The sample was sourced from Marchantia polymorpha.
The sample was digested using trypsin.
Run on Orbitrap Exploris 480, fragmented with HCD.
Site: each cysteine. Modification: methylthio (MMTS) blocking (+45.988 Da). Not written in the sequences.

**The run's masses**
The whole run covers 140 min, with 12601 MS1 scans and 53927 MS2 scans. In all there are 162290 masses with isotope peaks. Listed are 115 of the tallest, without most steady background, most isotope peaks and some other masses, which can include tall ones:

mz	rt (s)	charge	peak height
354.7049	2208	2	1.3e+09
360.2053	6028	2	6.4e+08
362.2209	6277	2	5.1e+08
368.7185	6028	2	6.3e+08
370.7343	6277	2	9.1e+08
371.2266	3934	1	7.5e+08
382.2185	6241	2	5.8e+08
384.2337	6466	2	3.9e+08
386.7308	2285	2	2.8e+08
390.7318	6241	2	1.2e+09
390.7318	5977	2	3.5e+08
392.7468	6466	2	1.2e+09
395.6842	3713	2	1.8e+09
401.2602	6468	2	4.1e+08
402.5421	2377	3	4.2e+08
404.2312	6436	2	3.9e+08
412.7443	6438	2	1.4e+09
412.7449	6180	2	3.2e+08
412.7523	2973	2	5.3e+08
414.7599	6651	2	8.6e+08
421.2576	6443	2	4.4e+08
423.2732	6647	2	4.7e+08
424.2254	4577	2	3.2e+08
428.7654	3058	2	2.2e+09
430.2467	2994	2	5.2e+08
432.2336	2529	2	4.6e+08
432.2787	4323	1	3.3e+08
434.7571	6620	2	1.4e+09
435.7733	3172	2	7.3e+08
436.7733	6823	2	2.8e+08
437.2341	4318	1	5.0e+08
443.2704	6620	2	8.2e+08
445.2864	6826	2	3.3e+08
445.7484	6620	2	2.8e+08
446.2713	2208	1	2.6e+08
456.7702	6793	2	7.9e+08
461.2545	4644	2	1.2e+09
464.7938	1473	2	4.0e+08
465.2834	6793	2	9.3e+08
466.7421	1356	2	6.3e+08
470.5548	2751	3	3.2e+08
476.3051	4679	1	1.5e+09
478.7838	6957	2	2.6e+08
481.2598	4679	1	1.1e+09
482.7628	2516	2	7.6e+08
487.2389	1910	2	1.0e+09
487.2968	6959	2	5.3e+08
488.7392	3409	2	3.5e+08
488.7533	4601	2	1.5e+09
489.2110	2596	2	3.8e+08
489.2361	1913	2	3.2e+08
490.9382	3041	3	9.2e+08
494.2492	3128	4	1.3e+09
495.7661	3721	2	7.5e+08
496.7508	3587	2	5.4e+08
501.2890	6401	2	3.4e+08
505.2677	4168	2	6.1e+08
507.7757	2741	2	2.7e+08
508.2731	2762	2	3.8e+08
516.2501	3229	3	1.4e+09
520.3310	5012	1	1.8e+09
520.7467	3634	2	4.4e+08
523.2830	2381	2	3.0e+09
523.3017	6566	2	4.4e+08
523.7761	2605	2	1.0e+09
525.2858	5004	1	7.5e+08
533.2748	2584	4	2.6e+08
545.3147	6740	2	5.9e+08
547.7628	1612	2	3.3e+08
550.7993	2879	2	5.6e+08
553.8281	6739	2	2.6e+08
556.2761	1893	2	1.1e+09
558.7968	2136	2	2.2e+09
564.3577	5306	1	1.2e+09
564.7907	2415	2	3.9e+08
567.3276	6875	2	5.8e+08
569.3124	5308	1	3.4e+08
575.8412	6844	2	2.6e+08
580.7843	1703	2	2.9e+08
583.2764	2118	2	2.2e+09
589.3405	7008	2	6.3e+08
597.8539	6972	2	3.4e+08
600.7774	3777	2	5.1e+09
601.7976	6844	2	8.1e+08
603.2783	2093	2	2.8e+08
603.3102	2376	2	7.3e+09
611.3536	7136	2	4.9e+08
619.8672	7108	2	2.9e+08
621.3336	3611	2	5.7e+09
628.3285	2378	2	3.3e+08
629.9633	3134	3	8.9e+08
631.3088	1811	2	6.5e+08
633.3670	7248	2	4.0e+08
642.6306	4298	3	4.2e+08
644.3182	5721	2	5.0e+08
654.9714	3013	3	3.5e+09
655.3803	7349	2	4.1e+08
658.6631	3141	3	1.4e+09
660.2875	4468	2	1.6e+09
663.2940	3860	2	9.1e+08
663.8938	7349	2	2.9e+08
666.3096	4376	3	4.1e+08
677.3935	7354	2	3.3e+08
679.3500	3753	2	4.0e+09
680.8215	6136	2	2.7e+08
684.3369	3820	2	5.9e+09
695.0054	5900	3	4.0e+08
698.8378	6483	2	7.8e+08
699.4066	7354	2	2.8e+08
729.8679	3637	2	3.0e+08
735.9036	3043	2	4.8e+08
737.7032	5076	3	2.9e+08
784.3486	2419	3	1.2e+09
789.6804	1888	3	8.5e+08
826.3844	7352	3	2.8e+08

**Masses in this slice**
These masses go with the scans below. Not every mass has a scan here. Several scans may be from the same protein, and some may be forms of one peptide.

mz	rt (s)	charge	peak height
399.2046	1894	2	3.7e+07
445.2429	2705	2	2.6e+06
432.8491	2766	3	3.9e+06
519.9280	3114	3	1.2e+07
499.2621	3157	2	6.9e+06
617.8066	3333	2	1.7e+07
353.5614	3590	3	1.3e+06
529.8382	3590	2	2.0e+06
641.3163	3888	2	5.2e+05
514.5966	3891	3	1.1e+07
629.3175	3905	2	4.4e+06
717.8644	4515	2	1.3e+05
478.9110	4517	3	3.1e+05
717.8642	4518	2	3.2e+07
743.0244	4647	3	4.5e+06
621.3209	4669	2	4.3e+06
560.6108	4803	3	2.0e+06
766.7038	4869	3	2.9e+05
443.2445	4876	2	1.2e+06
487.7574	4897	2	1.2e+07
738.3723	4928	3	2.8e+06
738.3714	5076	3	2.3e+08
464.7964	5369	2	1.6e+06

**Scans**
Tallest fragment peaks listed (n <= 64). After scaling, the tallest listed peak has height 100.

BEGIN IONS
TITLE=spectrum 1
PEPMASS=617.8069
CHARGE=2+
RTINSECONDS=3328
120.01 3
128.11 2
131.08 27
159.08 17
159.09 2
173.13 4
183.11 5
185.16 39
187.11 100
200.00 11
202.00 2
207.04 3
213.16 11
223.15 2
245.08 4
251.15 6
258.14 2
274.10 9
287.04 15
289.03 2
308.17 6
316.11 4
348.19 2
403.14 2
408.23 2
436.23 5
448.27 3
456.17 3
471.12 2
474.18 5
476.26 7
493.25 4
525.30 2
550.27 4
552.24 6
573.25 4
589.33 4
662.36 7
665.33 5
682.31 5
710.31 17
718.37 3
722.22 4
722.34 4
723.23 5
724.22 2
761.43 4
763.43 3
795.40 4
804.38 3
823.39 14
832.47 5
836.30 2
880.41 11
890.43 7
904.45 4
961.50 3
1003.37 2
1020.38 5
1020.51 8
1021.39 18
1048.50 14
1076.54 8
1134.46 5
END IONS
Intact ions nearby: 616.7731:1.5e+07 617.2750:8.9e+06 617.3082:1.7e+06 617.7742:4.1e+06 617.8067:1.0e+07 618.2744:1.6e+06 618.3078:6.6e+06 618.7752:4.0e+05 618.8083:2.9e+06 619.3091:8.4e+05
Annotation:
m/z 187.11: y(2) +PA
m/z 258.14: y(3) +A
m/z 525.30: y(6) +IGP
m/z 662.36: y(7) +H
m/z 761.43: y(8) +V
m/z 832.47: y(9) +A
m/z 961.50: y(10) +E
m/z 1076.54: y(11) +D
m/z 159.08: b(2) +SA
m/z 274.10: b(3) +D
m/z 403.14: b(4) +E
m/z 474.18: b(5) +A
m/z 573.25: b(6) +V
m/z 710.31: b(7) +H
m/z 823.39: b(8) +I
m/z 880.41: b(9) +G
m/z 1048.50: b(11) +PA
m/z 456.17: b(5)-H2O
m/z 131.08: a(2)
m/z 682.31: a(7)
m/z 795.40: a(8)
m/z 1020.51: a(11)
m/z 223.15: internal HI-CO
m/z 245.08: internal DE
m/z 251.15: internal HI
m/z 308.17: internal AVH
m/z 316.11: internal ADE
Rank 1: SADEAVHIGPAPA
Reliability: confident

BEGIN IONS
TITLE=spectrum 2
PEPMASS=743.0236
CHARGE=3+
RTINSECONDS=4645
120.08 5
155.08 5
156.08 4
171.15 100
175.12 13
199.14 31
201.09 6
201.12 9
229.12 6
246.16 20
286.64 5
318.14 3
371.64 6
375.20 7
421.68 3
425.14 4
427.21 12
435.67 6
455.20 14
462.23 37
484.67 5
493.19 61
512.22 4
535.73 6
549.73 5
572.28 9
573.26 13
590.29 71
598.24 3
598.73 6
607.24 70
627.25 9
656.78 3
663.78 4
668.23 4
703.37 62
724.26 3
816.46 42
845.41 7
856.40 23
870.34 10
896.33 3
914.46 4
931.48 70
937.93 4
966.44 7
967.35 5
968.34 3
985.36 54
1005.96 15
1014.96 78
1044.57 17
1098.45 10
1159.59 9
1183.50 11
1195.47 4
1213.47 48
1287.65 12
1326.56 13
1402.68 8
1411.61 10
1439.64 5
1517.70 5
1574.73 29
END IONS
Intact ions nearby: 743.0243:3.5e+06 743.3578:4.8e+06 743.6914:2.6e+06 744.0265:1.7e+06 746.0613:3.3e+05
Annotation:
m/z 175.12: y(1) +R
m/z 246.16: y(2) +A
m/z 375.20: y(3) +E
m/z 462.23: y(4) +S
m/z 590.29: y(5) +Q
m/z 703.37: y(6) +L
m/z 816.46: y(7) +L
m/z 931.48: y(8) +D
m/z 1044.57: y(9) +I
m/z 1159.59: y(10) +D
m/z 1287.65: y(11) +Q
m/z 1402.68: y(12) +D
m/z 1517.70: y(13) +D
m/z 1574.73: y(14) +G
m/z 856.40: y(15)²⁺ +H
m/z 937.93: y(16)²⁺ +Y
m/z 966.44: y(17)²⁺ +G
m/z 1014.96: y(18)²⁺ +P
m/z 199.14: b(2) +VV
m/z 1183.50: b(11)
m/z 1411.61: b(13) +ID
m/z 572.28: y(5)-H2O
m/z 573.26: y(5)-NH3
m/z 286.64: y(5)-H2O²⁺
m/z 914.46: y(8)-NH3
m/z 1005.96: y(18)-H2O²⁺
m/z 171.15: a(2)
m/z 155.08: internal PG
m/z 201.09: internal EA
m/z 201.12: internal DI-CO
m/z 229.12: internal DI
m/z 318.14: internal PGY
m/z 425.14: internal HGDD
m/z 455.20: internal PGYH
m/z 512.22: internal PGYHG
m/z 627.25: internal PGYHGD
Rank 1: VVPGYHGDDQDIDLLQSEAR
Reliability: confident

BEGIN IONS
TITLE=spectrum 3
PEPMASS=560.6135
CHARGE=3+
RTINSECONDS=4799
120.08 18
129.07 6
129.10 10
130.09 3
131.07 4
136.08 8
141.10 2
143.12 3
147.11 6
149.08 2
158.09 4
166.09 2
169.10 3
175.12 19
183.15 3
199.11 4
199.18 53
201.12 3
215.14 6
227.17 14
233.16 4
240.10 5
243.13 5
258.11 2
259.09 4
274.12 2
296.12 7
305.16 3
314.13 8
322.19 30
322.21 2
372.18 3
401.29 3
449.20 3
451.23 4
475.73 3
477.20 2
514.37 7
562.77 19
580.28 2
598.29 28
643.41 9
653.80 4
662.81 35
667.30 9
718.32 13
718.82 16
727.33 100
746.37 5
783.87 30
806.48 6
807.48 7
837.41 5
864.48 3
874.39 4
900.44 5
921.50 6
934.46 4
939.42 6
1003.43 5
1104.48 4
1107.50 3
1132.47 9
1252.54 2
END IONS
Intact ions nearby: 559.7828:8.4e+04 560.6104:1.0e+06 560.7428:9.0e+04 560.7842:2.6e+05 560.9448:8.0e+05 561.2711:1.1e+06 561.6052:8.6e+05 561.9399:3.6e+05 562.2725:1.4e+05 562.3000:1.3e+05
Annotation: none
Rank 1: none found

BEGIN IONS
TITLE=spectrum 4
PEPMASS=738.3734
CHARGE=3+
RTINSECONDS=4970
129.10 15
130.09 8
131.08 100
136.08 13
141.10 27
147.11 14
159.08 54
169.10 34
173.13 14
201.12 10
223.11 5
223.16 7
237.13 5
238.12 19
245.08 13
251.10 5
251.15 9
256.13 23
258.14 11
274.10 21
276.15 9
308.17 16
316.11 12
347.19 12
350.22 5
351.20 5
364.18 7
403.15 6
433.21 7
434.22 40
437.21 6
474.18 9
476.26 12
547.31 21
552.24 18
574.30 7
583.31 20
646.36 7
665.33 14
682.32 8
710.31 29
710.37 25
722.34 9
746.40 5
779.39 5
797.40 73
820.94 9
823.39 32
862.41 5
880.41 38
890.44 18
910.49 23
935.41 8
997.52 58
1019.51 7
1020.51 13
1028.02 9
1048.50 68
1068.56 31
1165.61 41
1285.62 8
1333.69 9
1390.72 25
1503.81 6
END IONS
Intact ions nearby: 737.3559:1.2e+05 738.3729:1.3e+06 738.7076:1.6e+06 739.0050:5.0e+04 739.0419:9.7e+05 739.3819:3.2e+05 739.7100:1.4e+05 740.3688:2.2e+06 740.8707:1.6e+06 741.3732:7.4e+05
Against scan 1, this peptide measures about 978.50 Da heavier. Shared peaks include that scan's b(2), b(3), b(4), b(5), b(7), b(8), b(9) and b(11). Moved by the same mass: scan 1's y(2) to 1165.61 (y(11) here), y(6) to 1503.81 (y(15) here).
Annotation:
m/z 147.11: y(1) +K
m/z 276.15: y(2) +E
m/z 347.19: y(3) +A
m/z 434.22: y(4) +S
m/z 547.31: y(5) +L
m/z 710.37: y(6) +Y
m/z 797.40: y(7) +S
m/z 910.49: y(8) +L
m/z 997.52: y(9) +S
m/z 1068.56: y(10) +A
m/z 1165.61: y(11) +P
m/z 583.31: y(11)²⁺
m/z 1333.69: y(13) +PA
m/z 1390.72: y(14) +G
m/z 1503.81: y(15) +I
m/z 820.94: y(16)²⁺ +H
m/z 1028.02: y(20)²⁺
m/z 159.08: b(2) +SA
m/z 274.10: b(3) +D
m/z 403.15: b(4) +E
m/z 474.18: b(5) +A
m/z 710.31: b(7) +VH
m/z 823.39: b(8) +I
m/z 880.41: b(9) +G
m/z 1048.50: b(11) +PA
m/z 129.10: y(1)-H2O
m/z 130.09: y(1)-NH3
m/z 258.14: y(2)-H2O
m/z 779.39: y(7)-H2O
m/z 574.30: y(11)-H2O²⁺
m/z 1019.51: y(20)-NH3²⁺
m/z 1285.62: b(14)-H2O
m/z 131.08: a(2)
m/z 682.32: a(7)
m/z 1020.51: a(11)
m/z 141.10: internal PA-CO
m/z 169.10: internal PA
m/z 173.13: internal SL-CO
m/z 201.12: internal SL
m/z 223.11: internal SY-CO
m/z 223.16: internal HI-CO
m/z 237.13: internal VH
m/z 238.12: internal PAS-H2O
m/z 245.08: internal DE
m/z 251.10: internal SY
m/z 251.15: internal HI
m/z 256.13: internal PAS
m/z 308.17: internal AVH
m/z 316.11: internal ADE
m/z 350.22: internal VHI
m/z 364.18: internal LSY
m/z 437.21: internal EAVH
m/z 136.08: immonium Y
Rank 1: SADEAVHIGPAPASLSYLSAEK
Reliability: confident

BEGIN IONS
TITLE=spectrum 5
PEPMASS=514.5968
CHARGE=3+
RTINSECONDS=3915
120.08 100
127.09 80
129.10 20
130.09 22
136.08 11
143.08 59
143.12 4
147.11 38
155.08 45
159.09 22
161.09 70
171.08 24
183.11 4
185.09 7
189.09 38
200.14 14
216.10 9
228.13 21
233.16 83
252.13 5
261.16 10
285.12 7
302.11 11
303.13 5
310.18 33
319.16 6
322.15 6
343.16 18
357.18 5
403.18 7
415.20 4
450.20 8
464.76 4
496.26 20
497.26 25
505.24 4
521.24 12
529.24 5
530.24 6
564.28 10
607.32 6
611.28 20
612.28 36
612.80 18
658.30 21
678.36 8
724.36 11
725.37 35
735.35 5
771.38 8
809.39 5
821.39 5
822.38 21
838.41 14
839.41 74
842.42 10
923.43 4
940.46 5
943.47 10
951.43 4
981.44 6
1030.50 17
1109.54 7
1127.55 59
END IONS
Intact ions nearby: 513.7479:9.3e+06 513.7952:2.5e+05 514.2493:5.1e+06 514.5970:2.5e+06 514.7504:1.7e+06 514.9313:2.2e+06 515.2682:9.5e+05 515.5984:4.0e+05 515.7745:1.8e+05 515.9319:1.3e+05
Annotation:
m/z 147.11: y(1) +K
m/z 319.16: y(3) +GD
m/z 450.20: y(4) +M
m/z 521.24: y(5) +A
m/z 658.30: y(6) +H
m/z 771.38: y(7) +I
m/z 842.42: y(8) +A
m/z 943.47: y(9) +T
m/z 1030.50: y(10) +S
m/z 1127.55: y(11) +P
m/z 564.28: y(11)²⁺
m/z 612.80: y(12)²⁺ +P
m/z 261.16: b(2) +FI
m/z 129.10: y(1)-H2O
m/z 130.09: y(1)-NH3
m/z 1109.54: y(11)-H2O
m/z 233.16: a(2)
m/z 252.13: internal GPP
m/z 357.18: internal PSTA
m/z 607.32: internal PSTAIH
m/z 120.08: immonium F
Rank 1: FIGPPSTAIHAMGDK
Reliability: confident
Further peaks fit a co-eluting peptide: STNLDWYK, 2+, precursor 513.75. Ions: b(2) 189.09, b(3) 303.13, y(2) 310.18, y(3) 496.26, y(4) 611.28, y(5) 724.36, y(6) 838.41

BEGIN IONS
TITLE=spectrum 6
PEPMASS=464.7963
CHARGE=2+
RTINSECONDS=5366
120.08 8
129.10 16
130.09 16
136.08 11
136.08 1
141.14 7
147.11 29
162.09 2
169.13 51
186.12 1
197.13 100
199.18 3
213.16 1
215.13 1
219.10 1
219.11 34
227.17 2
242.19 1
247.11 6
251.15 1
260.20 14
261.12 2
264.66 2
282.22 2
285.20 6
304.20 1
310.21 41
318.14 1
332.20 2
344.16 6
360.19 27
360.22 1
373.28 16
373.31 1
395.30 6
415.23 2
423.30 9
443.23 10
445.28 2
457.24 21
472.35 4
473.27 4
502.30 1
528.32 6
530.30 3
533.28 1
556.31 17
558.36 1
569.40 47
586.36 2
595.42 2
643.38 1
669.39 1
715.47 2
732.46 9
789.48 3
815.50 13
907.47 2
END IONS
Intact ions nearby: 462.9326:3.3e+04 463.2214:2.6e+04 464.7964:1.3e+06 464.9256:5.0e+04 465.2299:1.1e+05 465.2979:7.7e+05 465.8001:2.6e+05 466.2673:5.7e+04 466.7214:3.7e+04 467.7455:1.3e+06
Annotation:
m/z 147.11: y(1) +K
m/z 260.20: y(2) +I
m/z 373.28: y(3) +L
m/z 472.35: y(4) +V
m/z 569.40: y(5) +P
m/z 285.20: y(5)²⁺
m/z 732.46: y(6) +Y
m/z 789.48: y(7) +G
m/z 197.13: b(2) +[Delta:H(2)C(2)]-IG
m/z 360.19: b(3) +Y
m/z 457.24: b(4) +P
m/z 556.31: b(5) +V
m/z 669.39: b(6) +L
m/z 129.10: y(1)-H2O
m/z 130.09: y(1)-NH3
m/z 242.19: y(2)-H2O
m/z 169.13: a(2)
m/z 332.20: a(3)
m/z 528.32: a(5)
m/z 199.18: internal LI-CO
m/z 213.16: internal VL
m/z 227.17: internal LI
m/z 261.12: internal YP
m/z 310.21: internal PVL
m/z 318.14: internal GYP
m/z 423.30: internal PVLI
m/z 473.27: internal YPVL
m/z 136.08: immonium Y
Rank 1: [Delta:H(2)C(2)]-IGYPVLIK
Reliability: fairly confident

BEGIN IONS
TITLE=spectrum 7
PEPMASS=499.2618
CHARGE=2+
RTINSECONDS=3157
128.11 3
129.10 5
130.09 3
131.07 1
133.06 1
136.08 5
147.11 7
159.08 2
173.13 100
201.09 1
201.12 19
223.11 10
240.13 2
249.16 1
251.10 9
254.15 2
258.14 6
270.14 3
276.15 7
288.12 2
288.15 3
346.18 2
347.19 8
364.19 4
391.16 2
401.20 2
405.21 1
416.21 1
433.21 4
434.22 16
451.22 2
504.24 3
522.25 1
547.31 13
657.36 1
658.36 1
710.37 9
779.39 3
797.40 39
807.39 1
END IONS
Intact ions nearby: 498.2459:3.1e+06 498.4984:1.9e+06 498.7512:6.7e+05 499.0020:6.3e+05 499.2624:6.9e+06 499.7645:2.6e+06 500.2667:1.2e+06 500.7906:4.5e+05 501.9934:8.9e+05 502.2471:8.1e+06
Against scan 4, this peptide measures about 1215.59 Da lighter. Recurring here: scan 4's y(1), y(2), y(3), y(4), y(5), y(6) and y(7).
Annotation:
m/z 147.11: y(1) +K
m/z 276.15: y(2) +E
m/z 347.19: y(3) +A
m/z 434.22: y(4) +S
m/z 547.31: y(5) +L
m/z 710.37: y(6) +Y
m/z 797.40: y(7) +S
m/z 201.12: b(2) +SL
m/z 288.15: b(3) +S
m/z 451.22: b(4) +Y
m/z 129.10: y(1)-H2O
m/z 130.09: y(1)-NH3
m/z 258.14: y(2)-H2O
m/z 416.21: y(4)-H2O
m/z 779.39: y(7)-H2O
m/z 270.14: b(3)-H2O
m/z 433.21: b(4)-H2O
m/z 173.13: a(2)
m/z 159.08: internal SA
m/z 201.09: internal AE
m/z 223.11: internal SY-CO
m/z 251.10: internal SY
m/z 288.12: internal SAE
m/z 346.18: internal LSY-H2O
m/z 364.19: internal LSY
m/z 401.20: internal LSAE
m/z 136.08: immonium Y
Rank 1: SLSYLSAEK
Reliability: confident

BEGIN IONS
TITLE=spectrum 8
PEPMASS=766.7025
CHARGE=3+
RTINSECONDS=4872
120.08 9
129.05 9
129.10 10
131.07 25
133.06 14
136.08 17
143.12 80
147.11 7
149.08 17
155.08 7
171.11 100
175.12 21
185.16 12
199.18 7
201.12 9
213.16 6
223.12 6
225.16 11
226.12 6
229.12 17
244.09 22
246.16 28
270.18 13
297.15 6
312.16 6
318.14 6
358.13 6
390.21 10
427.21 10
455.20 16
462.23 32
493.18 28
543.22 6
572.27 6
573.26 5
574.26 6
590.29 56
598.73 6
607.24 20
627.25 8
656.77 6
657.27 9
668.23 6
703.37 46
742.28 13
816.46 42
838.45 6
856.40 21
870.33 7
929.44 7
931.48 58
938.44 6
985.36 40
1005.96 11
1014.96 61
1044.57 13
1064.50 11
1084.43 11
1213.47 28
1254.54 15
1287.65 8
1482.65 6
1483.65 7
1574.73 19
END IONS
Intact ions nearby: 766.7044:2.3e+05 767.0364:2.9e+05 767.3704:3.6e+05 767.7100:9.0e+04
Relative to scan 2, the neutral mass is about 71.04 Da heavier. Recurring here: that scan's y(6), y(7), y(8), y(9), y(11), y(14), y(15)²⁺ and y(18)²⁺. Moved by the same mass: scan 2's b(2) to 270.18 (b(3) here), b(11) to 1254.54 (b(12) here), b(13) to 1482.65 (b(14) here).
Annotation:
m/z 175.12: y(1) +R
m/z 246.16: y(2) +A
m/z 462.23: y(4) +SE
m/z 590.29: y(5) +Q
m/z 703.37: y(6) +L
m/z 816.46: y(7) +L
m/z 931.48: y(8) +D
m/z 1044.57: y(9) +I
m/z 1287.65: y(11) +QD
m/z 1574.73: y(14) +GDD
m/z 856.40: y(15)²⁺ +H
m/z 1014.96: y(18)²⁺ +PGY
m/z 1064.50: y(19)²⁺ +V
m/z 171.11: b(2) +AV
m/z 270.18: b(3) +V
m/z 1254.54: b(12)
m/z 1482.65: b(14) +ID
m/z 572.27: y(5)-H2O
m/z 573.26: y(5)-NH3
m/z 1005.96: y(18)-H2O²⁺
m/z 143.12: a(2)
m/z 155.08: internal PG
m/z 201.12: internal DI-CO
m/z 229.12: internal DI
m/z 244.09: internal DQ
m/z 318.14: internal PGY
m/z 455.20: internal PGYH
m/z 627.25: internal PGYHGD
m/z 136.08: immonium Y
m/z 1483.65: b(14) M+1
Rank 1: AVVPGYHGDDQDIDLLQSEAR
Reliability: confident

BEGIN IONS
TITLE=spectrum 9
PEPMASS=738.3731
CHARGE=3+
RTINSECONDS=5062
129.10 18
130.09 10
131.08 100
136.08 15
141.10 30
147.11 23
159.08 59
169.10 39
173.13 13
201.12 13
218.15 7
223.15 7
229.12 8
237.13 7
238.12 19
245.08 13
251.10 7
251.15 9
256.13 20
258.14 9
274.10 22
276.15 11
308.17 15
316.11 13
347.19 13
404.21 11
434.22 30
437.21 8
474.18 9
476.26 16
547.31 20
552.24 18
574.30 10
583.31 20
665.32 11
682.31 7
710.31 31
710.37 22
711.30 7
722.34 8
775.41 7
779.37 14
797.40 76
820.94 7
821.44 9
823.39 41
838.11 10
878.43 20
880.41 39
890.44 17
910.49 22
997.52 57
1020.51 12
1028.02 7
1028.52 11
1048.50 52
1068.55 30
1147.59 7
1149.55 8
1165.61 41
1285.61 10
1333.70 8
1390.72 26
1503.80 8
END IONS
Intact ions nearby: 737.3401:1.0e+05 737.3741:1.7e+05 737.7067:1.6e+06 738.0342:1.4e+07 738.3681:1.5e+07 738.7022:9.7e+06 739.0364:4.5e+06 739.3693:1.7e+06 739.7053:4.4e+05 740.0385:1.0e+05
The same precursor as scan 4, but 2 min later. Recurring here: that scan's y(10), y(11), y(11)²⁺, y(13), y(14), y(15), y(16)²⁺ and y(20)²⁺.
Annotation:
m/z 147.11: y(1) +K
m/z 276.15: y(2) +E
m/z 347.19: y(3) +A
m/z 434.22: y(4) +S
m/z 547.31: y(5) +L
m/z 710.37: y(6) +Y
m/z 797.40: y(7) +S
m/z 910.49: y(8) +L
m/z 997.52: y(9) +S
m/z 1068.55: y(10) +A
m/z 1165.61: y(11) +P
m/z 583.31: y(11)²⁺
m/z 1333.70: y(13) +PA
m/z 1390.72: y(14) +G
m/z 1503.80: y(15) +I
m/z 820.94: y(16)²⁺ +H
m/z 1028.02: y(20)²⁺
m/z 159.08: b(2) +SA
m/z 274.10: b(3) +D
m/z 474.18: b(5) +EA
m/z 710.31: b(7) +VH
m/z 823.39: b(8) +I
m/z 880.41: b(9) +G
m/z 1048.50: b(11) +PA
m/z 890.44: b(18)²⁺
m/z 129.10: y(1)-H2O
m/z 130.09: y(1)-NH3
m/z 258.14: y(2)-H2O
m/z 1147.59: y(11)-H2O
m/z 574.30: y(11)-H2O²⁺
m/z 1285.61: b(14)-H2O
m/z 131.08: a(2)
m/z 682.31: a(7)
m/z 1020.51: a(11)
m/z 141.10: internal PA-CO
m/z 169.10: internal PA
m/z 173.13: internal SL-CO
m/z 201.12: internal SL
m/z 223.15: internal HI-CO
m/z 237.13: internal VH
m/z 238.12: internal PAS-H2O
m/z 245.08: internal DE
m/z 251.10: internal SY
m/z 251.15: internal HI
m/z 256.13: internal PAS
m/z 308.17: internal AVH
m/z 316.11: internal ADE
m/z 437.21: internal EAVH
m/z 136.08: immonium Y
m/z 821.44: y(16)²⁺ M+1
m/z 1028.52: y(20)²⁺ M+1
Rank 1: SADEAVHIGPAPASLSYLSAEK
Reliability: confident

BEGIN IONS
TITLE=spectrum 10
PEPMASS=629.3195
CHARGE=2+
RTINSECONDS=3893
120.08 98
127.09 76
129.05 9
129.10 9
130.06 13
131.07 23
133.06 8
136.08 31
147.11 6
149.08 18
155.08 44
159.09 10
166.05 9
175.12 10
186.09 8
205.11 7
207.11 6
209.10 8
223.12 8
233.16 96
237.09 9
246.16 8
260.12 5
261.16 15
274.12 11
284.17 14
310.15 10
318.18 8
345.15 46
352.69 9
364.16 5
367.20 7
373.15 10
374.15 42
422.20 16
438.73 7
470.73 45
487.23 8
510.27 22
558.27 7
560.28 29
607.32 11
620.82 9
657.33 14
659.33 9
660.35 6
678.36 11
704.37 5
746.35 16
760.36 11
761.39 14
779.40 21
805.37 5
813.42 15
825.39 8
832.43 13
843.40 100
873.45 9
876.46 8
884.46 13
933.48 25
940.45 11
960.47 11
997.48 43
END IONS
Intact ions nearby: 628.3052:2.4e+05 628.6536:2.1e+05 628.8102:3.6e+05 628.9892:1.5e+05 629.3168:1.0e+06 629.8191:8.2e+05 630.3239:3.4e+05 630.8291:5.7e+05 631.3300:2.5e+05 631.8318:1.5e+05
Relative to scan 5, the neutral mass is about 284.14 Da lighter. The peaks in common include scan 5's b(2). Moved by the same mass: scan 5's y(4) to 166.05 (y(1) here), y(5) to 237.09 (y(2) here), y(6) to 374.15 (y(3) here), y(7) to 487.23 (y(4) here), y(8) to 558.27 (y(5) here).
Annotation:
m/z 166.05: y(1) +M[Oxidation]
m/z 237.09: y(2) +A
m/z 374.15: y(3) +H
m/z 487.23: y(4) +I
m/z 558.27: y(5) +A
m/z 746.35: y(7) +ST
m/z 843.40: y(8) +P
m/z 422.20: y(8)²⁺
m/z 940.45: y(9) +P
m/z 470.73: y(9)²⁺
m/z 997.48: y(10) +G
m/z 261.16: b(2) +FI
m/z 318.18: b(3) +G
m/z 310.15: y(3)-CH4SO
m/z 779.40: y(8)-CH4SO
m/z 825.39: y(8)-H2O
m/z 876.46: y(9)-CH4SO
m/z 438.73: y(9)-CH4SO²⁺
m/z 933.48: y(10)-CH4SO
m/z 233.16: a(2)
m/z 127.09: internal GP-CO
m/z 155.08: internal GP
m/z 209.10: internal HA
m/z 260.12: internal STA
m/z 607.32: internal PSTAIH
m/z 120.08: immonium F
Rank 1: FIGPPSTAIHAM[Oxidation]
Reliability: confident

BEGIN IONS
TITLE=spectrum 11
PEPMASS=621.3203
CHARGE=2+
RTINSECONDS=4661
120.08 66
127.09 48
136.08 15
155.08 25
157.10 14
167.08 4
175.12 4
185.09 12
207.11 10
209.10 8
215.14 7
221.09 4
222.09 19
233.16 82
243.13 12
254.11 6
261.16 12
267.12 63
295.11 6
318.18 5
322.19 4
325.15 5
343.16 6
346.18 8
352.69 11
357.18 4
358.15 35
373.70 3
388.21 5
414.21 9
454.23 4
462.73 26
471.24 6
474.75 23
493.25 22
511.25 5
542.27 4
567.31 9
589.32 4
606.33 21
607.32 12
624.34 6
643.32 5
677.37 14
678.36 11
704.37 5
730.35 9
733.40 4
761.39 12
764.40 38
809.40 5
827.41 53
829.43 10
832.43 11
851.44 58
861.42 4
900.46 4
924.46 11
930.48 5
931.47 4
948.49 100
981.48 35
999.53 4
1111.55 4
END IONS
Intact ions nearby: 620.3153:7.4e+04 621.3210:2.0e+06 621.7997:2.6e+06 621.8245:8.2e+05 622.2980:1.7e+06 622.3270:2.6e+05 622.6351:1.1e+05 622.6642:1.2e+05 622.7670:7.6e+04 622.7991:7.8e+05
Against scan 10, this peptide measures about 16.00 Da lighter. Recurring here: scan 10's b(2) and b(3). Moved by the same mass: scan 10's y(2) to 221.09, y(3) to 358.15, y(4) to 471.24, y(5) to 542.27, y(7) to 730.35.
Annotation:
m/z 221.09: y(2) +AM
m/z 358.15: y(3) +H
m/z 471.24: y(4) +I
m/z 542.27: y(5) +A
m/z 643.32: y(6) +T
m/z 730.35: y(7) +S
m/z 827.41: y(8) +P
m/z 414.21: y(8)²⁺
m/z 924.46: y(9) +P
m/z 462.73: y(9)²⁺
m/z 981.48: y(10) +G
m/z 261.16: b(2) +FI
m/z 318.18: b(3) +G
m/z 809.40: y(8)-H2O
m/z 233.16: a(2)
m/z 322.19: internal AIH
m/z 357.18: internal PSTA
m/z 454.23: internal PPSTA
m/z 567.31: internal PPSTAI
m/z 607.32: internal PSTAIH
m/z 120.08: immonium F
Rank 1: FIGPPSTAIHAM
Reliability: confident

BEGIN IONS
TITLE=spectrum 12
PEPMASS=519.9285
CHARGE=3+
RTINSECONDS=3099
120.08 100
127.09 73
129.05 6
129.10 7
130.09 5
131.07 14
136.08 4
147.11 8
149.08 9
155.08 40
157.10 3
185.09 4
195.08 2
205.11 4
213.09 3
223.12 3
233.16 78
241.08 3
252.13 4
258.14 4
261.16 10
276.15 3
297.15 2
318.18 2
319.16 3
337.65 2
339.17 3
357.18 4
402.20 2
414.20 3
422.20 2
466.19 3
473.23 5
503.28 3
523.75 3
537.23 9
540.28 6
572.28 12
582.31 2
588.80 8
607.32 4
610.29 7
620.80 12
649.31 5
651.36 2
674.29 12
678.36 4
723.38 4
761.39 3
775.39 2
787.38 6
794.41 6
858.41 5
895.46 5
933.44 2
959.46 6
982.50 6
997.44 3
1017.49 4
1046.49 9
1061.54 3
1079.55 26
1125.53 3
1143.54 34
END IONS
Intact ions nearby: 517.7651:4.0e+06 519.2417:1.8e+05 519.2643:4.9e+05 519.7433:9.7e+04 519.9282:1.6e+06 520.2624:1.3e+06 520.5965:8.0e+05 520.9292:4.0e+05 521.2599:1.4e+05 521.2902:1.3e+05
Relative to scan 5, the neutral mass is about 16.00 Da heavier. Recurring here: that scan's b(2), y(1) and y(3). Moved by the same mass: scan 5's y(4) to 466.19, y(5) to 537.23, y(6) to 674.29, y(7) to 787.38, y(8) to 858.41.
Annotation:
m/z 147.11: y(1) +K
m/z 319.16: y(3) +GD
m/z 466.19: y(4) +M[Oxidation]
m/z 537.23: y(5) +A
m/z 674.29: y(6) +H
m/z 337.65: y(6)²⁺
m/z 787.38: y(7) +I
m/z 858.41: y(8) +A
m/z 959.46: y(9) +T
m/z 1046.49: y(10) +S
m/z 523.75: y(10)²⁺
m/z 1143.54: y(11) +P
m/z 572.28: y(11)²⁺
m/z 620.80: y(12)²⁺ +P
m/z 414.20: y(12)³⁺
m/z 649.31: y(13)²⁺ +G
m/z 261.16: b(2) +FI
m/z 318.18: b(3) +G
m/z 129.10: y(1)-H2O
m/z 130.09: y(1)-NH3
m/z 402.20: y(4)-CH4SO
m/z 473.23: y(5)-CH4SO
m/z 610.29: y(6)-CH4SO
m/z 723.38: y(7)-CH4SO
m/z 794.41: y(8)-CH4SO
m/z 895.46: y(9)-CH4SO
m/z 982.50: y(10)-CH4SO
m/z 1079.55: y(11)-CH4SO
m/z 1125.53: y(11)-H2O
m/z 540.28: y(11)-CH4SO²⁺
m/z 588.80: y(12)-CH4SO²⁺
m/z 233.16: a(2)
m/z 127.09: internal GP-CO
m/z 155.08: internal GP
m/z 157.10: internal PS-CO
m/z 185.09: internal PS
m/z 252.13: internal GPP
m/z 339.17: internal GPPS
m/z 357.18: internal PSTA
m/z 607.32: internal PSTAIH
m/z 120.08: immonium F
Rank 1: FIGPPSTAIHAM[Oxidation]GDK
Reliability: confident

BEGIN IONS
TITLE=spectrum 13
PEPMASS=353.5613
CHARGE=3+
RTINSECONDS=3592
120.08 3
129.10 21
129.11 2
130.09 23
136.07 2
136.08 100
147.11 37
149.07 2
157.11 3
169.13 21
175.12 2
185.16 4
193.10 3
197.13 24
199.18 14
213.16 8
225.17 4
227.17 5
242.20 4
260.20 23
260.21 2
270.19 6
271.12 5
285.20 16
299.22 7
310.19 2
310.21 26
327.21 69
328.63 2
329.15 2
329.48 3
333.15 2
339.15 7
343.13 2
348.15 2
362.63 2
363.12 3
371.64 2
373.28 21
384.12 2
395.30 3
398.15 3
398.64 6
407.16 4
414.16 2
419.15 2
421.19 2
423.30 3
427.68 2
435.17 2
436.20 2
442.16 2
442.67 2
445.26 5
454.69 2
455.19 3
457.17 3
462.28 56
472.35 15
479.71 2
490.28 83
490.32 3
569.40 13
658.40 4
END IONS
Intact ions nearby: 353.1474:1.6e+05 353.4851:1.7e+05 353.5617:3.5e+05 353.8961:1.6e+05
Relative to scan 6, the neutral mass is about 130.08 Da heavier. Recurring here: scan 6's y(1), y(2), y(3), y(4), y(5) and y(5)²⁺. Shifted by that mass: scan 6's b(2) to 327.21 (b(3) here), b(3) to 490.28 (b(4) here).
Annotation:
m/z 147.11: y(1) +K
m/z 260.20: y(2) +I
m/z 373.28: y(3) +L
m/z 472.35: y(4) +V
m/z 569.40: y(5) +P
m/z 285.20: y(5)²⁺
m/z 270.19: b(2) +RI
m/z 327.21: b(3) +G
m/z 490.28: b(4) +Y
m/z 129.10: y(1)-H2O
m/z 130.09: y(1)-NH3
m/z 310.19: b(3)-NH3
m/z 129.11: a(1)
m/z 242.20: a(2)
m/z 299.22: a(3)
m/z 462.28: a(4)
m/z 169.13: internal PV-CO
m/z 185.16: internal VL-CO
m/z 197.13: internal PV
m/z 199.18: internal LI-CO
m/z 213.16: internal VL
m/z 227.17: internal LI
m/z 310.21: internal PVL
m/z 423.30: internal PVLI
m/z 136.08: immonium Y
Rank 1: RIGYPVLIK
Reliability: confident

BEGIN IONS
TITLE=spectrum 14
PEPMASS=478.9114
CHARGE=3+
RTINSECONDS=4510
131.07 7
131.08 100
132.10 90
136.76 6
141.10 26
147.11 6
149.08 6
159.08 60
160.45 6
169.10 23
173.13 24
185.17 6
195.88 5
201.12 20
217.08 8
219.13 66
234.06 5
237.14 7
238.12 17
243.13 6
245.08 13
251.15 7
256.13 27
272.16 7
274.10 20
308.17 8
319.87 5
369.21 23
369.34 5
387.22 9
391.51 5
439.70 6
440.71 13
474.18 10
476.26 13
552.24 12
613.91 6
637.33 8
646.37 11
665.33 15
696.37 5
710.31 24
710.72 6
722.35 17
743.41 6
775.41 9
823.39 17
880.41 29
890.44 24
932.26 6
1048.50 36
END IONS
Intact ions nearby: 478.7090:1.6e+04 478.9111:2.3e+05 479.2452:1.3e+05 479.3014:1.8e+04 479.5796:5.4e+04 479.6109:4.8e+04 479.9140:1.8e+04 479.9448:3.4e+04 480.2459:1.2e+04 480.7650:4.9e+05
Relative to scan 1, this peptide measures about 200.11 Da heavier. The peaks in common include scan 1's b(2), b(3), b(5), b(7), b(8), b(9) and b(11). Moved by the same mass: that scan's y(2) to 387.22 (y(4) here).
Annotation:
m/z 132.10: y(1) +L
m/z 219.13: y(2) +S
m/z 387.22: y(4) +PA
m/z 159.08: b(2) +SA
m/z 274.10: b(3) +D
m/z 474.18: b(5) +EA
m/z 710.31: b(7) +VH
m/z 823.39: b(8) +I
m/z 880.41: b(9) +G
m/z 440.71: b(9)²⁺
m/z 1048.50: b(11) +PA
m/z 201.12: y(2)-H2O
m/z 272.16: y(3)-H2O
m/z 369.21: y(4)-H2O
m/z 131.08: a(2)
m/z 141.10: internal PA-CO
m/z 169.10: internal PA
m/z 217.08: internal DE-CO
m/z 237.14: internal VH
m/z 238.12: internal PAS-H2O
m/z 245.08: internal DE
m/z 251.15: internal HI
m/z 256.13: internal PAS
m/z 308.17: internal AVH
Rank 1: SADEAVHIGPAPASL
Reliability: confident

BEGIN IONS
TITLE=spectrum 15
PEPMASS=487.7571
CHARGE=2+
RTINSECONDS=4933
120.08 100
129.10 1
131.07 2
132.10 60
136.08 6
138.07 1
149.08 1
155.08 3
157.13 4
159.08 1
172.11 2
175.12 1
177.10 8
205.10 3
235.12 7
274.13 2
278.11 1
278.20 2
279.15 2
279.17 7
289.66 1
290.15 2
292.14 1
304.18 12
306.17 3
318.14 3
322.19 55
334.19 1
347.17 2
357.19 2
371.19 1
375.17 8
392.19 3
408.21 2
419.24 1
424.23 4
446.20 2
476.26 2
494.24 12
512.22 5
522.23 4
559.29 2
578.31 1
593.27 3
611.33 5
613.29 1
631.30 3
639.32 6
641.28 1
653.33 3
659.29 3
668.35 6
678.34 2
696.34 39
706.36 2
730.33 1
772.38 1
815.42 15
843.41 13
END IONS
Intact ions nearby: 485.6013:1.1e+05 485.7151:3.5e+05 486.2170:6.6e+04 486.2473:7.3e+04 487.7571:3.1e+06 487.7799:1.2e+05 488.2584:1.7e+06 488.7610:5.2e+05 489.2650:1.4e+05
Annotation:
m/z 132.10: y(1) +L
m/z 279.17: y(2) +F
m/z 653.33: y(6)
m/z 322.19: b(3) +AIH
m/z 419.24: b(4) +P
m/z 476.26: b(5) +G
m/z 639.32: b(6) +Y
m/z 696.34: b(7) +G
m/z 843.41: b(8) +F
m/z 304.18: b(3)-H2O
m/z 678.34: b(7)-H2O
m/z 157.13: a(2)
m/z 611.33: a(6)
m/z 668.35: a(7)
m/z 815.42: a(8)
m/z 155.08: internal PG
m/z 177.10: internal GF-CO
m/z 205.10: internal GF
m/z 235.12: internal HP
m/z 278.11: internal GYG
m/z 292.14: internal HPG
m/z 318.14: internal PGY
m/z 375.17: internal PGYG
m/z 522.23: internal PGYGF
m/z 120.08: immonium F
m/z 136.08: immonium Y
Rank 1: AIHPGYGFL
Reliability: confident

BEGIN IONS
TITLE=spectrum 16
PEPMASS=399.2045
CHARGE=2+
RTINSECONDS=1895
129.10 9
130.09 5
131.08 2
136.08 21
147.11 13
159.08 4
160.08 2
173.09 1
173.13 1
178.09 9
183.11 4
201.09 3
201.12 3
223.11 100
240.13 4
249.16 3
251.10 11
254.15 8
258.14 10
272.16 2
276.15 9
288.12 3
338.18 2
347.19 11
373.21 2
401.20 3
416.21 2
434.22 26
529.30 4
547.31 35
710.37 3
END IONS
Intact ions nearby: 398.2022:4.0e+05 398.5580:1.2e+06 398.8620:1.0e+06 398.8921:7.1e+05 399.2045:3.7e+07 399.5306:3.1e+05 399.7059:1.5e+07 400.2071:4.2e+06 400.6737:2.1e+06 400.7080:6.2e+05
Against scan 7, the neutral mass is about 200.11 Da lighter. Shared peaks include that scan's y(1), y(2), y(3), y(4), y(5) and y(6). Shifted by that mass: that scan's b(4) to 251.10 (b(2) here).
Annotation:
m/z 147.11: y(1) +K
m/z 276.15: y(2) +E
m/z 347.19: y(3) +A
m/z 434.22: y(4) +S
m/z 547.31: y(5) +L
m/z 710.37: y(6) +Y
m/z 251.10: b(2) +SY
m/z 129.10: y(1)-H2O
m/z 130.09: y(1)-NH3
m/z 258.14: y(2)-H2O
m/z 416.21: y(4)-H2O
m/z 529.30: y(5)-H2O
m/z 223.11: a(2)
m/z 131.08: internal SA-CO
m/z 159.08: internal SA
m/z 173.09: internal AE-CO
m/z 173.13: internal LS-CO
m/z 183.11: internal LS-H2O
m/z 201.09: internal AE
m/z 201.12: internal LS
m/z 254.15: internal LSA-H2O
m/z 272.16: internal LSA
m/z 288.12: internal SAE
m/z 401.20: internal LSAE
m/z 136.08: immonium Y
Rank 1: SYLSAEK
Reliability: confident

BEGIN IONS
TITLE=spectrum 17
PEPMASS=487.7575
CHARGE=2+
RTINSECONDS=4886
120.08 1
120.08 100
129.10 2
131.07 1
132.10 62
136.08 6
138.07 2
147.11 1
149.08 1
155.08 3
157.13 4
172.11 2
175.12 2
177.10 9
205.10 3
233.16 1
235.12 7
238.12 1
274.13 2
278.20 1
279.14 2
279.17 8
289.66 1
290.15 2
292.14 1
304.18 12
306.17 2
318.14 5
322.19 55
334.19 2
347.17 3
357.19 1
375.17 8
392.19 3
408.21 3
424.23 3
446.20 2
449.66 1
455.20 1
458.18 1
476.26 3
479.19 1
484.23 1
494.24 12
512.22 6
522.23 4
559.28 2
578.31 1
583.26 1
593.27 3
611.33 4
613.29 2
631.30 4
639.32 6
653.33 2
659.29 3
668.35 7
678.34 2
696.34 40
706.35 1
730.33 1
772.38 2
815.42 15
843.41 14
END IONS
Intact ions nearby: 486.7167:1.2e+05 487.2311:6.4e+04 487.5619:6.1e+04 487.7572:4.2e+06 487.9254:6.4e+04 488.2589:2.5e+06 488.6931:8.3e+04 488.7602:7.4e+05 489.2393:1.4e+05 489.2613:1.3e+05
The same precursor as scan 15. Shared peaks include that scan's b(3), b(5), b(6), b(7), b(8), y(1), y(2) and y(6).
Annotation:
m/z 132.10: y(1) +L
m/z 279.17: y(2) +F
m/z 653.33: y(6)
m/z 322.19: b(3) +AIH
m/z 476.26: b(5) +PG
m/z 639.32: b(6) +Y
m/z 696.34: b(7) +G
m/z 843.41: b(8) +F
m/z 304.18: b(3)-H2O
m/z 678.34: b(7)-H2O
m/z 157.13: a(2)
m/z 611.33: a(6)
m/z 668.35: a(7)
m/z 815.42: a(8)
m/z 155.08: internal PG
m/z 177.10: internal GF-CO
m/z 205.10: internal GF
m/z 235.12: internal HP
m/z 292.14: internal HPG
m/z 318.14: internal PGY
m/z 375.17: internal PGYG
m/z 455.20: internal HPGY
m/z 522.23: internal PGYGF
m/z 120.08: immonium F
m/z 136.08: immonium Y
Rank 1: AIHPGYGFL
Reliability: confident

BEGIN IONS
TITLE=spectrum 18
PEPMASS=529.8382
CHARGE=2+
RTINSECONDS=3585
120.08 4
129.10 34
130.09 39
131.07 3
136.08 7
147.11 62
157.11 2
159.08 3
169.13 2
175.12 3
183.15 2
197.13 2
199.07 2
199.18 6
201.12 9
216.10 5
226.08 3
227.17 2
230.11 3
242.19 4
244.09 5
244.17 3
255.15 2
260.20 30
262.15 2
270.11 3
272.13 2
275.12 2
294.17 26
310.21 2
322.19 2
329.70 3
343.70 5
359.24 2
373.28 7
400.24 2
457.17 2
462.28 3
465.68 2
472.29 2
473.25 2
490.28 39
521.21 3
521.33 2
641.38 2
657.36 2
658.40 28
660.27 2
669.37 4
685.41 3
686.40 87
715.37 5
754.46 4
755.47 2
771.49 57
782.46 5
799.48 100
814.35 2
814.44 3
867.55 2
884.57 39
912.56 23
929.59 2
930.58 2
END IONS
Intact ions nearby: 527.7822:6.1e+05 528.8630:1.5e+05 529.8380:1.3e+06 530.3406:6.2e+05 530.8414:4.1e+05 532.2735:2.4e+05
Same neutral mass as scan 13, at another charge and at about the same time. Recurring here: that scan's b(4), y(1), y(2) and y(3).
Annotation:
m/z 147.11: y(1) +K
m/z 260.20: y(2) +I
m/z 373.28: y(3) +L
m/z 490.28: b(4)
m/z 294.17: b(5)²⁺ +P
m/z 686.40: b(6) +V
m/z 343.70: b(6)²⁺
m/z 799.48: b(7) +L
m/z 400.24: b(7)²⁺
m/z 912.56: b(8) +I
m/z 129.10: y(1)-H2O
m/z 130.09: y(1)-NH3
m/z 242.19: y(2)-H2O
m/z 473.25: b(4)-NH3
m/z 669.37: b(6)-NH3
m/z 782.46: b(7)-NH3
m/z 462.28: a(4)
m/z 658.40: a(6)
m/z 771.49: a(7)
m/z 884.57: a(8)
m/z 521.33: p-NH3²⁺
m/z 169.13: internal PV-CO
m/z 197.13: internal PV
m/z 199.18: internal LI-CO
m/z 227.17: internal LI
m/z 310.21: internal PVL
m/z 136.08: immonium Y
Rank 1: RIGYPVLIK
Reliability: confident

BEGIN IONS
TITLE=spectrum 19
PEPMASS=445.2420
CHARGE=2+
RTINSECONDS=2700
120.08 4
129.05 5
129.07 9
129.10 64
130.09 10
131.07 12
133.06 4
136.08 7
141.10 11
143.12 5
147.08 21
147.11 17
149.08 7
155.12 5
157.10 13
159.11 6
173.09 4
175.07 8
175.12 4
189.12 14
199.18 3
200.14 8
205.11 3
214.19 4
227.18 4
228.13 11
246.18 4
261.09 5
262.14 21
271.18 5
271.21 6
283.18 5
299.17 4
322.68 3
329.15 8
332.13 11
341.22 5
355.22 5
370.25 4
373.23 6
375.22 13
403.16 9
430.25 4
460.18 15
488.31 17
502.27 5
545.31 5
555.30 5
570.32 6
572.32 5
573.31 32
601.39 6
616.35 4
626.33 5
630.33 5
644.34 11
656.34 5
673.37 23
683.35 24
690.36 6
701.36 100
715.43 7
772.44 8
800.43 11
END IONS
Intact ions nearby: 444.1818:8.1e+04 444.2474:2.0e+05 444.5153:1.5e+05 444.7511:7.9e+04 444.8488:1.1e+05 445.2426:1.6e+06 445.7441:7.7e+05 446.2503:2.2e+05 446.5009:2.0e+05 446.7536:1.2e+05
Annotation:
m/z 189.12: y(2) +VA
m/z 373.23: b(3) +KLM
m/z 502.27: b(4) +E
m/z 573.31: b(5) +A
m/z 644.34: b(6) +A
m/z 322.68: b(6)²⁺
m/z 701.36: b(7) +G
m/z 800.43: b(8) +V
m/z 228.13: y(3)-H2O
m/z 299.17: y(4)-H2O
m/z 355.22: b(3)-H2O
m/z 555.30: b(5)-H2O
m/z 626.33: b(6)-H2O
m/z 683.35: b(7)-H2O
m/z 214.19: a(2)
m/z 545.31: a(5)
m/z 616.35: a(6)
m/z 673.37: a(7)
m/z 772.44: a(8)
m/z 329.15: internal EAAG
m/z 332.13: internal MEA
m/z 403.16: internal MEAA
Rank 1: KLMEAAGVA
Reliability: confident

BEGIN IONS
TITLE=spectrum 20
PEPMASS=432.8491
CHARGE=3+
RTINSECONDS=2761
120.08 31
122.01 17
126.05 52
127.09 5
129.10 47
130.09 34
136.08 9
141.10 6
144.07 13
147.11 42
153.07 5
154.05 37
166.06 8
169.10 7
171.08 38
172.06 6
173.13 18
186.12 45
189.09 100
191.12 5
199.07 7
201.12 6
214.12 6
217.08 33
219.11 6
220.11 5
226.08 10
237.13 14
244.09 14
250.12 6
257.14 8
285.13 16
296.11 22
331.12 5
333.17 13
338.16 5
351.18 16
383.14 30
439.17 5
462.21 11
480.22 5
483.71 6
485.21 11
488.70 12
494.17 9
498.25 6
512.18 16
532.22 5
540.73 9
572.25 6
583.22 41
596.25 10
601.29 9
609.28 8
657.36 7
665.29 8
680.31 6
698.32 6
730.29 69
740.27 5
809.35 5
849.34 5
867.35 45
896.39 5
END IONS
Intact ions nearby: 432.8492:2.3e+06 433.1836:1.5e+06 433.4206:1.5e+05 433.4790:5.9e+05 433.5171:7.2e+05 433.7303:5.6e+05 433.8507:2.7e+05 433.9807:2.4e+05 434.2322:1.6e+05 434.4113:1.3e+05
Annotation:
m/z 147.11: y(1) +K
m/z 296.11: y(2) +C
m/z 383.14: y(3) +S
m/z 512.18: y(4) +E
m/z 583.22: y(5) +A
m/z 730.29: y(6) +F
m/z 867.35: y(7) +H
m/z 483.71: y(8)²⁺ +V
m/z 540.73: y(9)²⁺ +N
m/z 217.08: b(2) +SE
m/z 331.12: b(3) +N
m/z 129.10: y(1)-H2O
m/z 130.09: y(1)-NH3
m/z 494.17: y(4)-H2O
m/z 849.34: y(7)-H2O
m/z 532.22: y(9)-NH3²⁺
m/z 596.25: y(10)-H2O²⁺
m/z 199.07: b(2)-H2O
m/z 896.39: b(8)-H2O
m/z 189.09: a(2)
m/z 186.12: internal NV-CO
m/z 191.12: internal FA-CO
m/z 214.12: internal NV
m/z 219.11: internal FA
m/z 226.08: internal EN-H2O
m/z 237.13: internal VH
m/z 244.09: internal EN
m/z 257.14: internal HF-CO
m/z 285.13: internal HF
m/z 351.18: internal NVH
m/z 480.22: internal ENVH
m/z 485.21: internal HFAE
m/z 498.25: internal NVHF
m/z 120.08: immonium F
Rank 1: SENVHFAESCK
Reliability: confident

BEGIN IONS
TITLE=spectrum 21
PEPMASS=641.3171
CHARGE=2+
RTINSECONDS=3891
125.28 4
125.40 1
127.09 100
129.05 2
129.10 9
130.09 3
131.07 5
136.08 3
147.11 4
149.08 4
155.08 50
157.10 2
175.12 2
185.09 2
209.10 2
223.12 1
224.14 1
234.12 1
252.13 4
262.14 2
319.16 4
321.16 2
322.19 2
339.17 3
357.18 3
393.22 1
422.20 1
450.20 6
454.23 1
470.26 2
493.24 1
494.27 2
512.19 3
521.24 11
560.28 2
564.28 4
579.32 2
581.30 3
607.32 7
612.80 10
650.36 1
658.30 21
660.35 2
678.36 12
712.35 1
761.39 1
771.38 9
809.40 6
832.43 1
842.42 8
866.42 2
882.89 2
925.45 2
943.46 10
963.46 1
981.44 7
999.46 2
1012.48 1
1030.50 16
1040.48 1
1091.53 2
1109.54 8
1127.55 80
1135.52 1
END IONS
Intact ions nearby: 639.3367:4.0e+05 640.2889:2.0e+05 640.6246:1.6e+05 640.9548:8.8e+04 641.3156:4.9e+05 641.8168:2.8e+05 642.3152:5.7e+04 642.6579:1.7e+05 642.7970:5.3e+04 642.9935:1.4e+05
Relative to scan 5, the neutral mass is about 260.15 Da lighter. Recurring here: scan 5's y(6), y(7), y(8), y(9), y(10), y(11), y(11)²⁺ and y(12)²⁺.
Annotation:
m/z 147.11: y(1) +K
m/z 262.14: y(2) +D
m/z 319.16: y(3) +G
m/z 450.20: y(4) +M
m/z 521.24: y(5) +A
m/z 658.30: y(6) +H
m/z 771.38: y(7) +I
m/z 842.42: y(8) +A
m/z 943.46: y(9) +T
m/z 1030.50: y(10) +S
m/z 1127.55: y(11) +P
m/z 564.28: y(11)²⁺
m/z 612.80: y(12)²⁺ +P
m/z 155.08: b(2) +GP
m/z 252.13: b(3) +P
m/z 339.17: b(4) +S
m/z 761.39: b(8)
m/z 832.43: b(9) +A
m/z 1135.52: b(12) +MGD
m/z 129.10: y(1)-H2O
m/z 130.09: y(1)-NH3
m/z 925.45: y(9)-H2O
m/z 1012.48: y(10)-H2O
m/z 1109.54: y(11)-H2O
m/z 234.12: b(3)-H2O
m/z 321.16: b(4)-H2O
m/z 422.20: b(5)-H2O
m/z 493.24: b(6)-H2O
m/z 127.09: a(2)
m/z 224.14: a(3)
m/z 157.10: internal PS-CO
m/z 185.09: internal PS
m/z 209.10: internal HA
m/z 322.19: internal AIH
m/z 357.18: internal PSTA
m/z 393.22: internal AIHA
m/z 454.23: internal PPSTA
m/z 470.26: internal PSTAI
m/z 607.32: internal PSTAIH
Rank 1: GPPSTAIHAMGDK
Reliability: confident

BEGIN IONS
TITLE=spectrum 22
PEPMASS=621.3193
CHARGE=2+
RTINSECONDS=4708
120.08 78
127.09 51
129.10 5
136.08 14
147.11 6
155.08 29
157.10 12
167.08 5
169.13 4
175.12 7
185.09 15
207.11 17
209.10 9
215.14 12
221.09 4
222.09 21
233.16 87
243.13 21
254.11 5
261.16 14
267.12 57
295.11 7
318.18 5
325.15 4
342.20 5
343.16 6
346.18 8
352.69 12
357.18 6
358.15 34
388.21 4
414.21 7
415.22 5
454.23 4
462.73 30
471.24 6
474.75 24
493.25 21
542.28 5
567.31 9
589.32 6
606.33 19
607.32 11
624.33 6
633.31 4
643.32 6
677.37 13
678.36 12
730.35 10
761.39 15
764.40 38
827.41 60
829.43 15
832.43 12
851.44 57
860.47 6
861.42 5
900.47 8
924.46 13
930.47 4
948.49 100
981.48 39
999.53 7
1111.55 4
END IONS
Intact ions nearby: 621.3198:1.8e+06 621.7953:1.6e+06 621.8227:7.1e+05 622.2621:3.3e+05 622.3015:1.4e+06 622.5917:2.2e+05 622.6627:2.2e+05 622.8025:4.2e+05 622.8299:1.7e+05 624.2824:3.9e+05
The same precursor as scan 11. The peaks in common include scan 11's y(5), y(6), y(7), y(8), y(8)²⁺, y(9), y(9)²⁺ and y(10).
Annotation:
m/z 221.09: y(2) +AM
m/z 358.15: y(3) +H
m/z 471.24: y(4) +I
m/z 542.28: y(5) +A
m/z 643.32: y(6) +T
m/z 730.35: y(7) +S
m/z 827.41: y(8) +P
m/z 414.21: y(8)²⁺
m/z 924.46: y(9) +P
m/z 462.73: y(9)²⁺
m/z 981.48: y(10) +G
m/z 261.16: b(2) +FI
m/z 318.18: b(3) +G
m/z 233.16: a(2)
m/z 357.18: internal PSTA
m/z 454.23: internal PPSTA
m/z 567.31: internal PPSTAI
m/z 607.32: internal PSTAIH
m/z 120.08: immonium F
Rank 1: FIGPPSTAIHAM
Reliability: confident

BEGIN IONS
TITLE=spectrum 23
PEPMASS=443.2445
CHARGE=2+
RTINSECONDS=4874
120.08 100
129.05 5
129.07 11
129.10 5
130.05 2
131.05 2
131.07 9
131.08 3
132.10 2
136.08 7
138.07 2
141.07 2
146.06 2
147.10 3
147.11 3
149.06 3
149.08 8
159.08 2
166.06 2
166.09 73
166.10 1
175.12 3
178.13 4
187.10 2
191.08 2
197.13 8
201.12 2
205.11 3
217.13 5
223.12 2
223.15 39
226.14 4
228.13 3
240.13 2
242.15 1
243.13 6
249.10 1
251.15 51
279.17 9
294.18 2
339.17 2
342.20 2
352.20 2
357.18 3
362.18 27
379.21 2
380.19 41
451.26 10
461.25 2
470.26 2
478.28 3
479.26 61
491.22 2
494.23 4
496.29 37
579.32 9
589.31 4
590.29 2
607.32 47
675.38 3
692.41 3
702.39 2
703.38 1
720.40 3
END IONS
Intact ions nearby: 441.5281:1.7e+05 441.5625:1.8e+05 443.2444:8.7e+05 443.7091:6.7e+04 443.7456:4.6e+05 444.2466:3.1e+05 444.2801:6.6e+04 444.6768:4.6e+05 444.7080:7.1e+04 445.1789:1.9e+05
Annotation:
m/z 166.09: y(1) +F
m/z 279.17: y(2) +I
m/z 251.15: b(2) +HI
m/z 380.19: b(3) +E
m/z 479.26: b(4) +V
m/z 240.13: b(4)²⁺
m/z 607.32: b(5) +Q
m/z 720.40: b(6) +I
m/z 362.18: b(3)-H2O
m/z 461.25: b(4)-H2O
m/z 589.31: b(5)-H2O
m/z 590.29: b(5)-NH3
m/z 702.39: b(6)-H2O
m/z 703.38: b(6)-NH3
m/z 223.15: a(2)
m/z 352.20: a(3)
m/z 451.26: a(4)
m/z 579.32: a(5)
m/z 692.41: a(6)
m/z 228.13: internal VQ
m/z 242.15: internal QI
m/z 243.13: internal IE
m/z 339.17: internal EVQ-H2O
m/z 342.20: internal IEV
m/z 357.18: internal EVQ
m/z 470.26: internal IEVQ
m/z 120.08: immonium F
Rank 1: HIEVQIF
Reliability: fairly confident

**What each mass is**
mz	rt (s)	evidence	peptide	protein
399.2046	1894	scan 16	SYLSAEK	Methylcrotonoyl-CoA carboxylase subunit alpha, mitochondrial (A0A176W0T2)
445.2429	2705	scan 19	KLMEAAGVA	Methylcrotonoyl-CoA carboxylase subunit alpha, mitochondrial (A0A176W0T2)
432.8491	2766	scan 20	SENVHFAESCK	Methylcrotonoyl-CoA carboxylase subunit alpha, mitochondrial (A0A176W0T2)
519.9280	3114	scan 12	FIGPPSTAIHAM[Oxidation]GDK	Methylcrotonoyl-CoA carboxylase subunit alpha, mitochondrial (A0A176W0T2)
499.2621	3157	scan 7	SLSYLSAEK	Methylcrotonoyl-CoA carboxylase subunit alpha, mitochondrial (A0A176W0T2)
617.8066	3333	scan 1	SADEAVHIGPAPA	Methylcrotonoyl-CoA carboxylase subunit alpha, mitochondrial (A0A176W0T2)
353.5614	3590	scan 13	RIGYPVLIK	Methylcrotonoyl-CoA carboxylase subunit alpha, mitochondrial (A0A176W0T2)
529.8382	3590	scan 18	RIGYPVLIK	Methylcrotonoyl-CoA carboxylase subunit alpha, mitochondrial (A0A176W0T2)
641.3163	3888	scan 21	GPPSTAIHAMGDK	Methylcrotonoyl-CoA carboxylase subunit alpha, mitochondrial (A0A176W0T2)
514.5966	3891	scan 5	FIGPPSTAIHAMGDK	Methylcrotonoyl-CoA carboxylase subunit alpha, mitochondrial (A0A176W0T2)
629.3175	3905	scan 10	FIGPPSTAIHAM[Oxidation]	Methylcrotonoyl-CoA carboxylase subunit alpha, mitochondrial (A0A176W0T2)
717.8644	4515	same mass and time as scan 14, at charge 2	SADEAVHIGPAPASL	Methylcrotonoyl-CoA carboxylase subunit alpha, mitochondrial (A0A176W0T2)
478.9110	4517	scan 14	SADEAVHIGPAPASL	Methylcrotonoyl-CoA carboxylase subunit alpha, mitochondrial (A0A176W0T2)
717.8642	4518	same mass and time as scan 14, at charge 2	SADEAVHIGPAPASL	Methylcrotonoyl-CoA carboxylase subunit alpha, mitochondrial (A0A176W0T2)
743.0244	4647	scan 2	VVPGYHGDDQDIDLLQSEAR	Methylcrotonoyl-CoA carboxylase subunit alpha, mitochondrial (A0A176W0T2)
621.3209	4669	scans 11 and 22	FIGPPSTAIHAM	Methylcrotonoyl-CoA carboxylase subunit alpha, mitochondrial (A0A176W0T2)
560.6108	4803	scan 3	unlabelled	-
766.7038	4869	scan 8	AVVPGYHGDDQDIDLLQSEAR	Methylcrotonoyl-CoA carboxylase subunit alpha, mitochondrial (A0A176W0T2)
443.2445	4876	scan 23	HIEVQIF	Methylcrotonoyl-CoA carboxylase subunit alpha, mitochondrial (A0A176W0T2)
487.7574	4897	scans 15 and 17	AIHPGYGFL	Methylcrotonoyl-CoA carboxylase subunit alpha, mitochondrial (A0A176W0T2)
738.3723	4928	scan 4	SADEAVHIGPAPASLSYLSAEK	Methylcrotonoyl-CoA carboxylase subunit alpha, mitochondrial (A0A176W0T2)
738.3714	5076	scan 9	SADEAVHIGPAPASLSYLSAEK	Methylcrotonoyl-CoA carboxylase subunit alpha, mitochondrial (A0A176W0T2)
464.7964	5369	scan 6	[Delta:H(2)C(2)]-IGYPVLIK	Methylcrotonoyl-CoA carboxylase subunit alpha, mitochondrial (A0A176W0T2)

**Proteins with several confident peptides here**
- Scans 1, 2, 4, 5, 6, 7, 8, 9, 10, 11, 12, 13, 14, 15, 16, 17, 18, 19, 20, 21, 22 and 23: 16 peptides of Methylcrotonoyl-CoA carboxylase subunit alpha, mitochondrial (AXG93_3437s1140, A0A176W0T2). These scans cover residues 119-140, 152-171, 177-191, 196-233 and 283-289 of its 803 residues.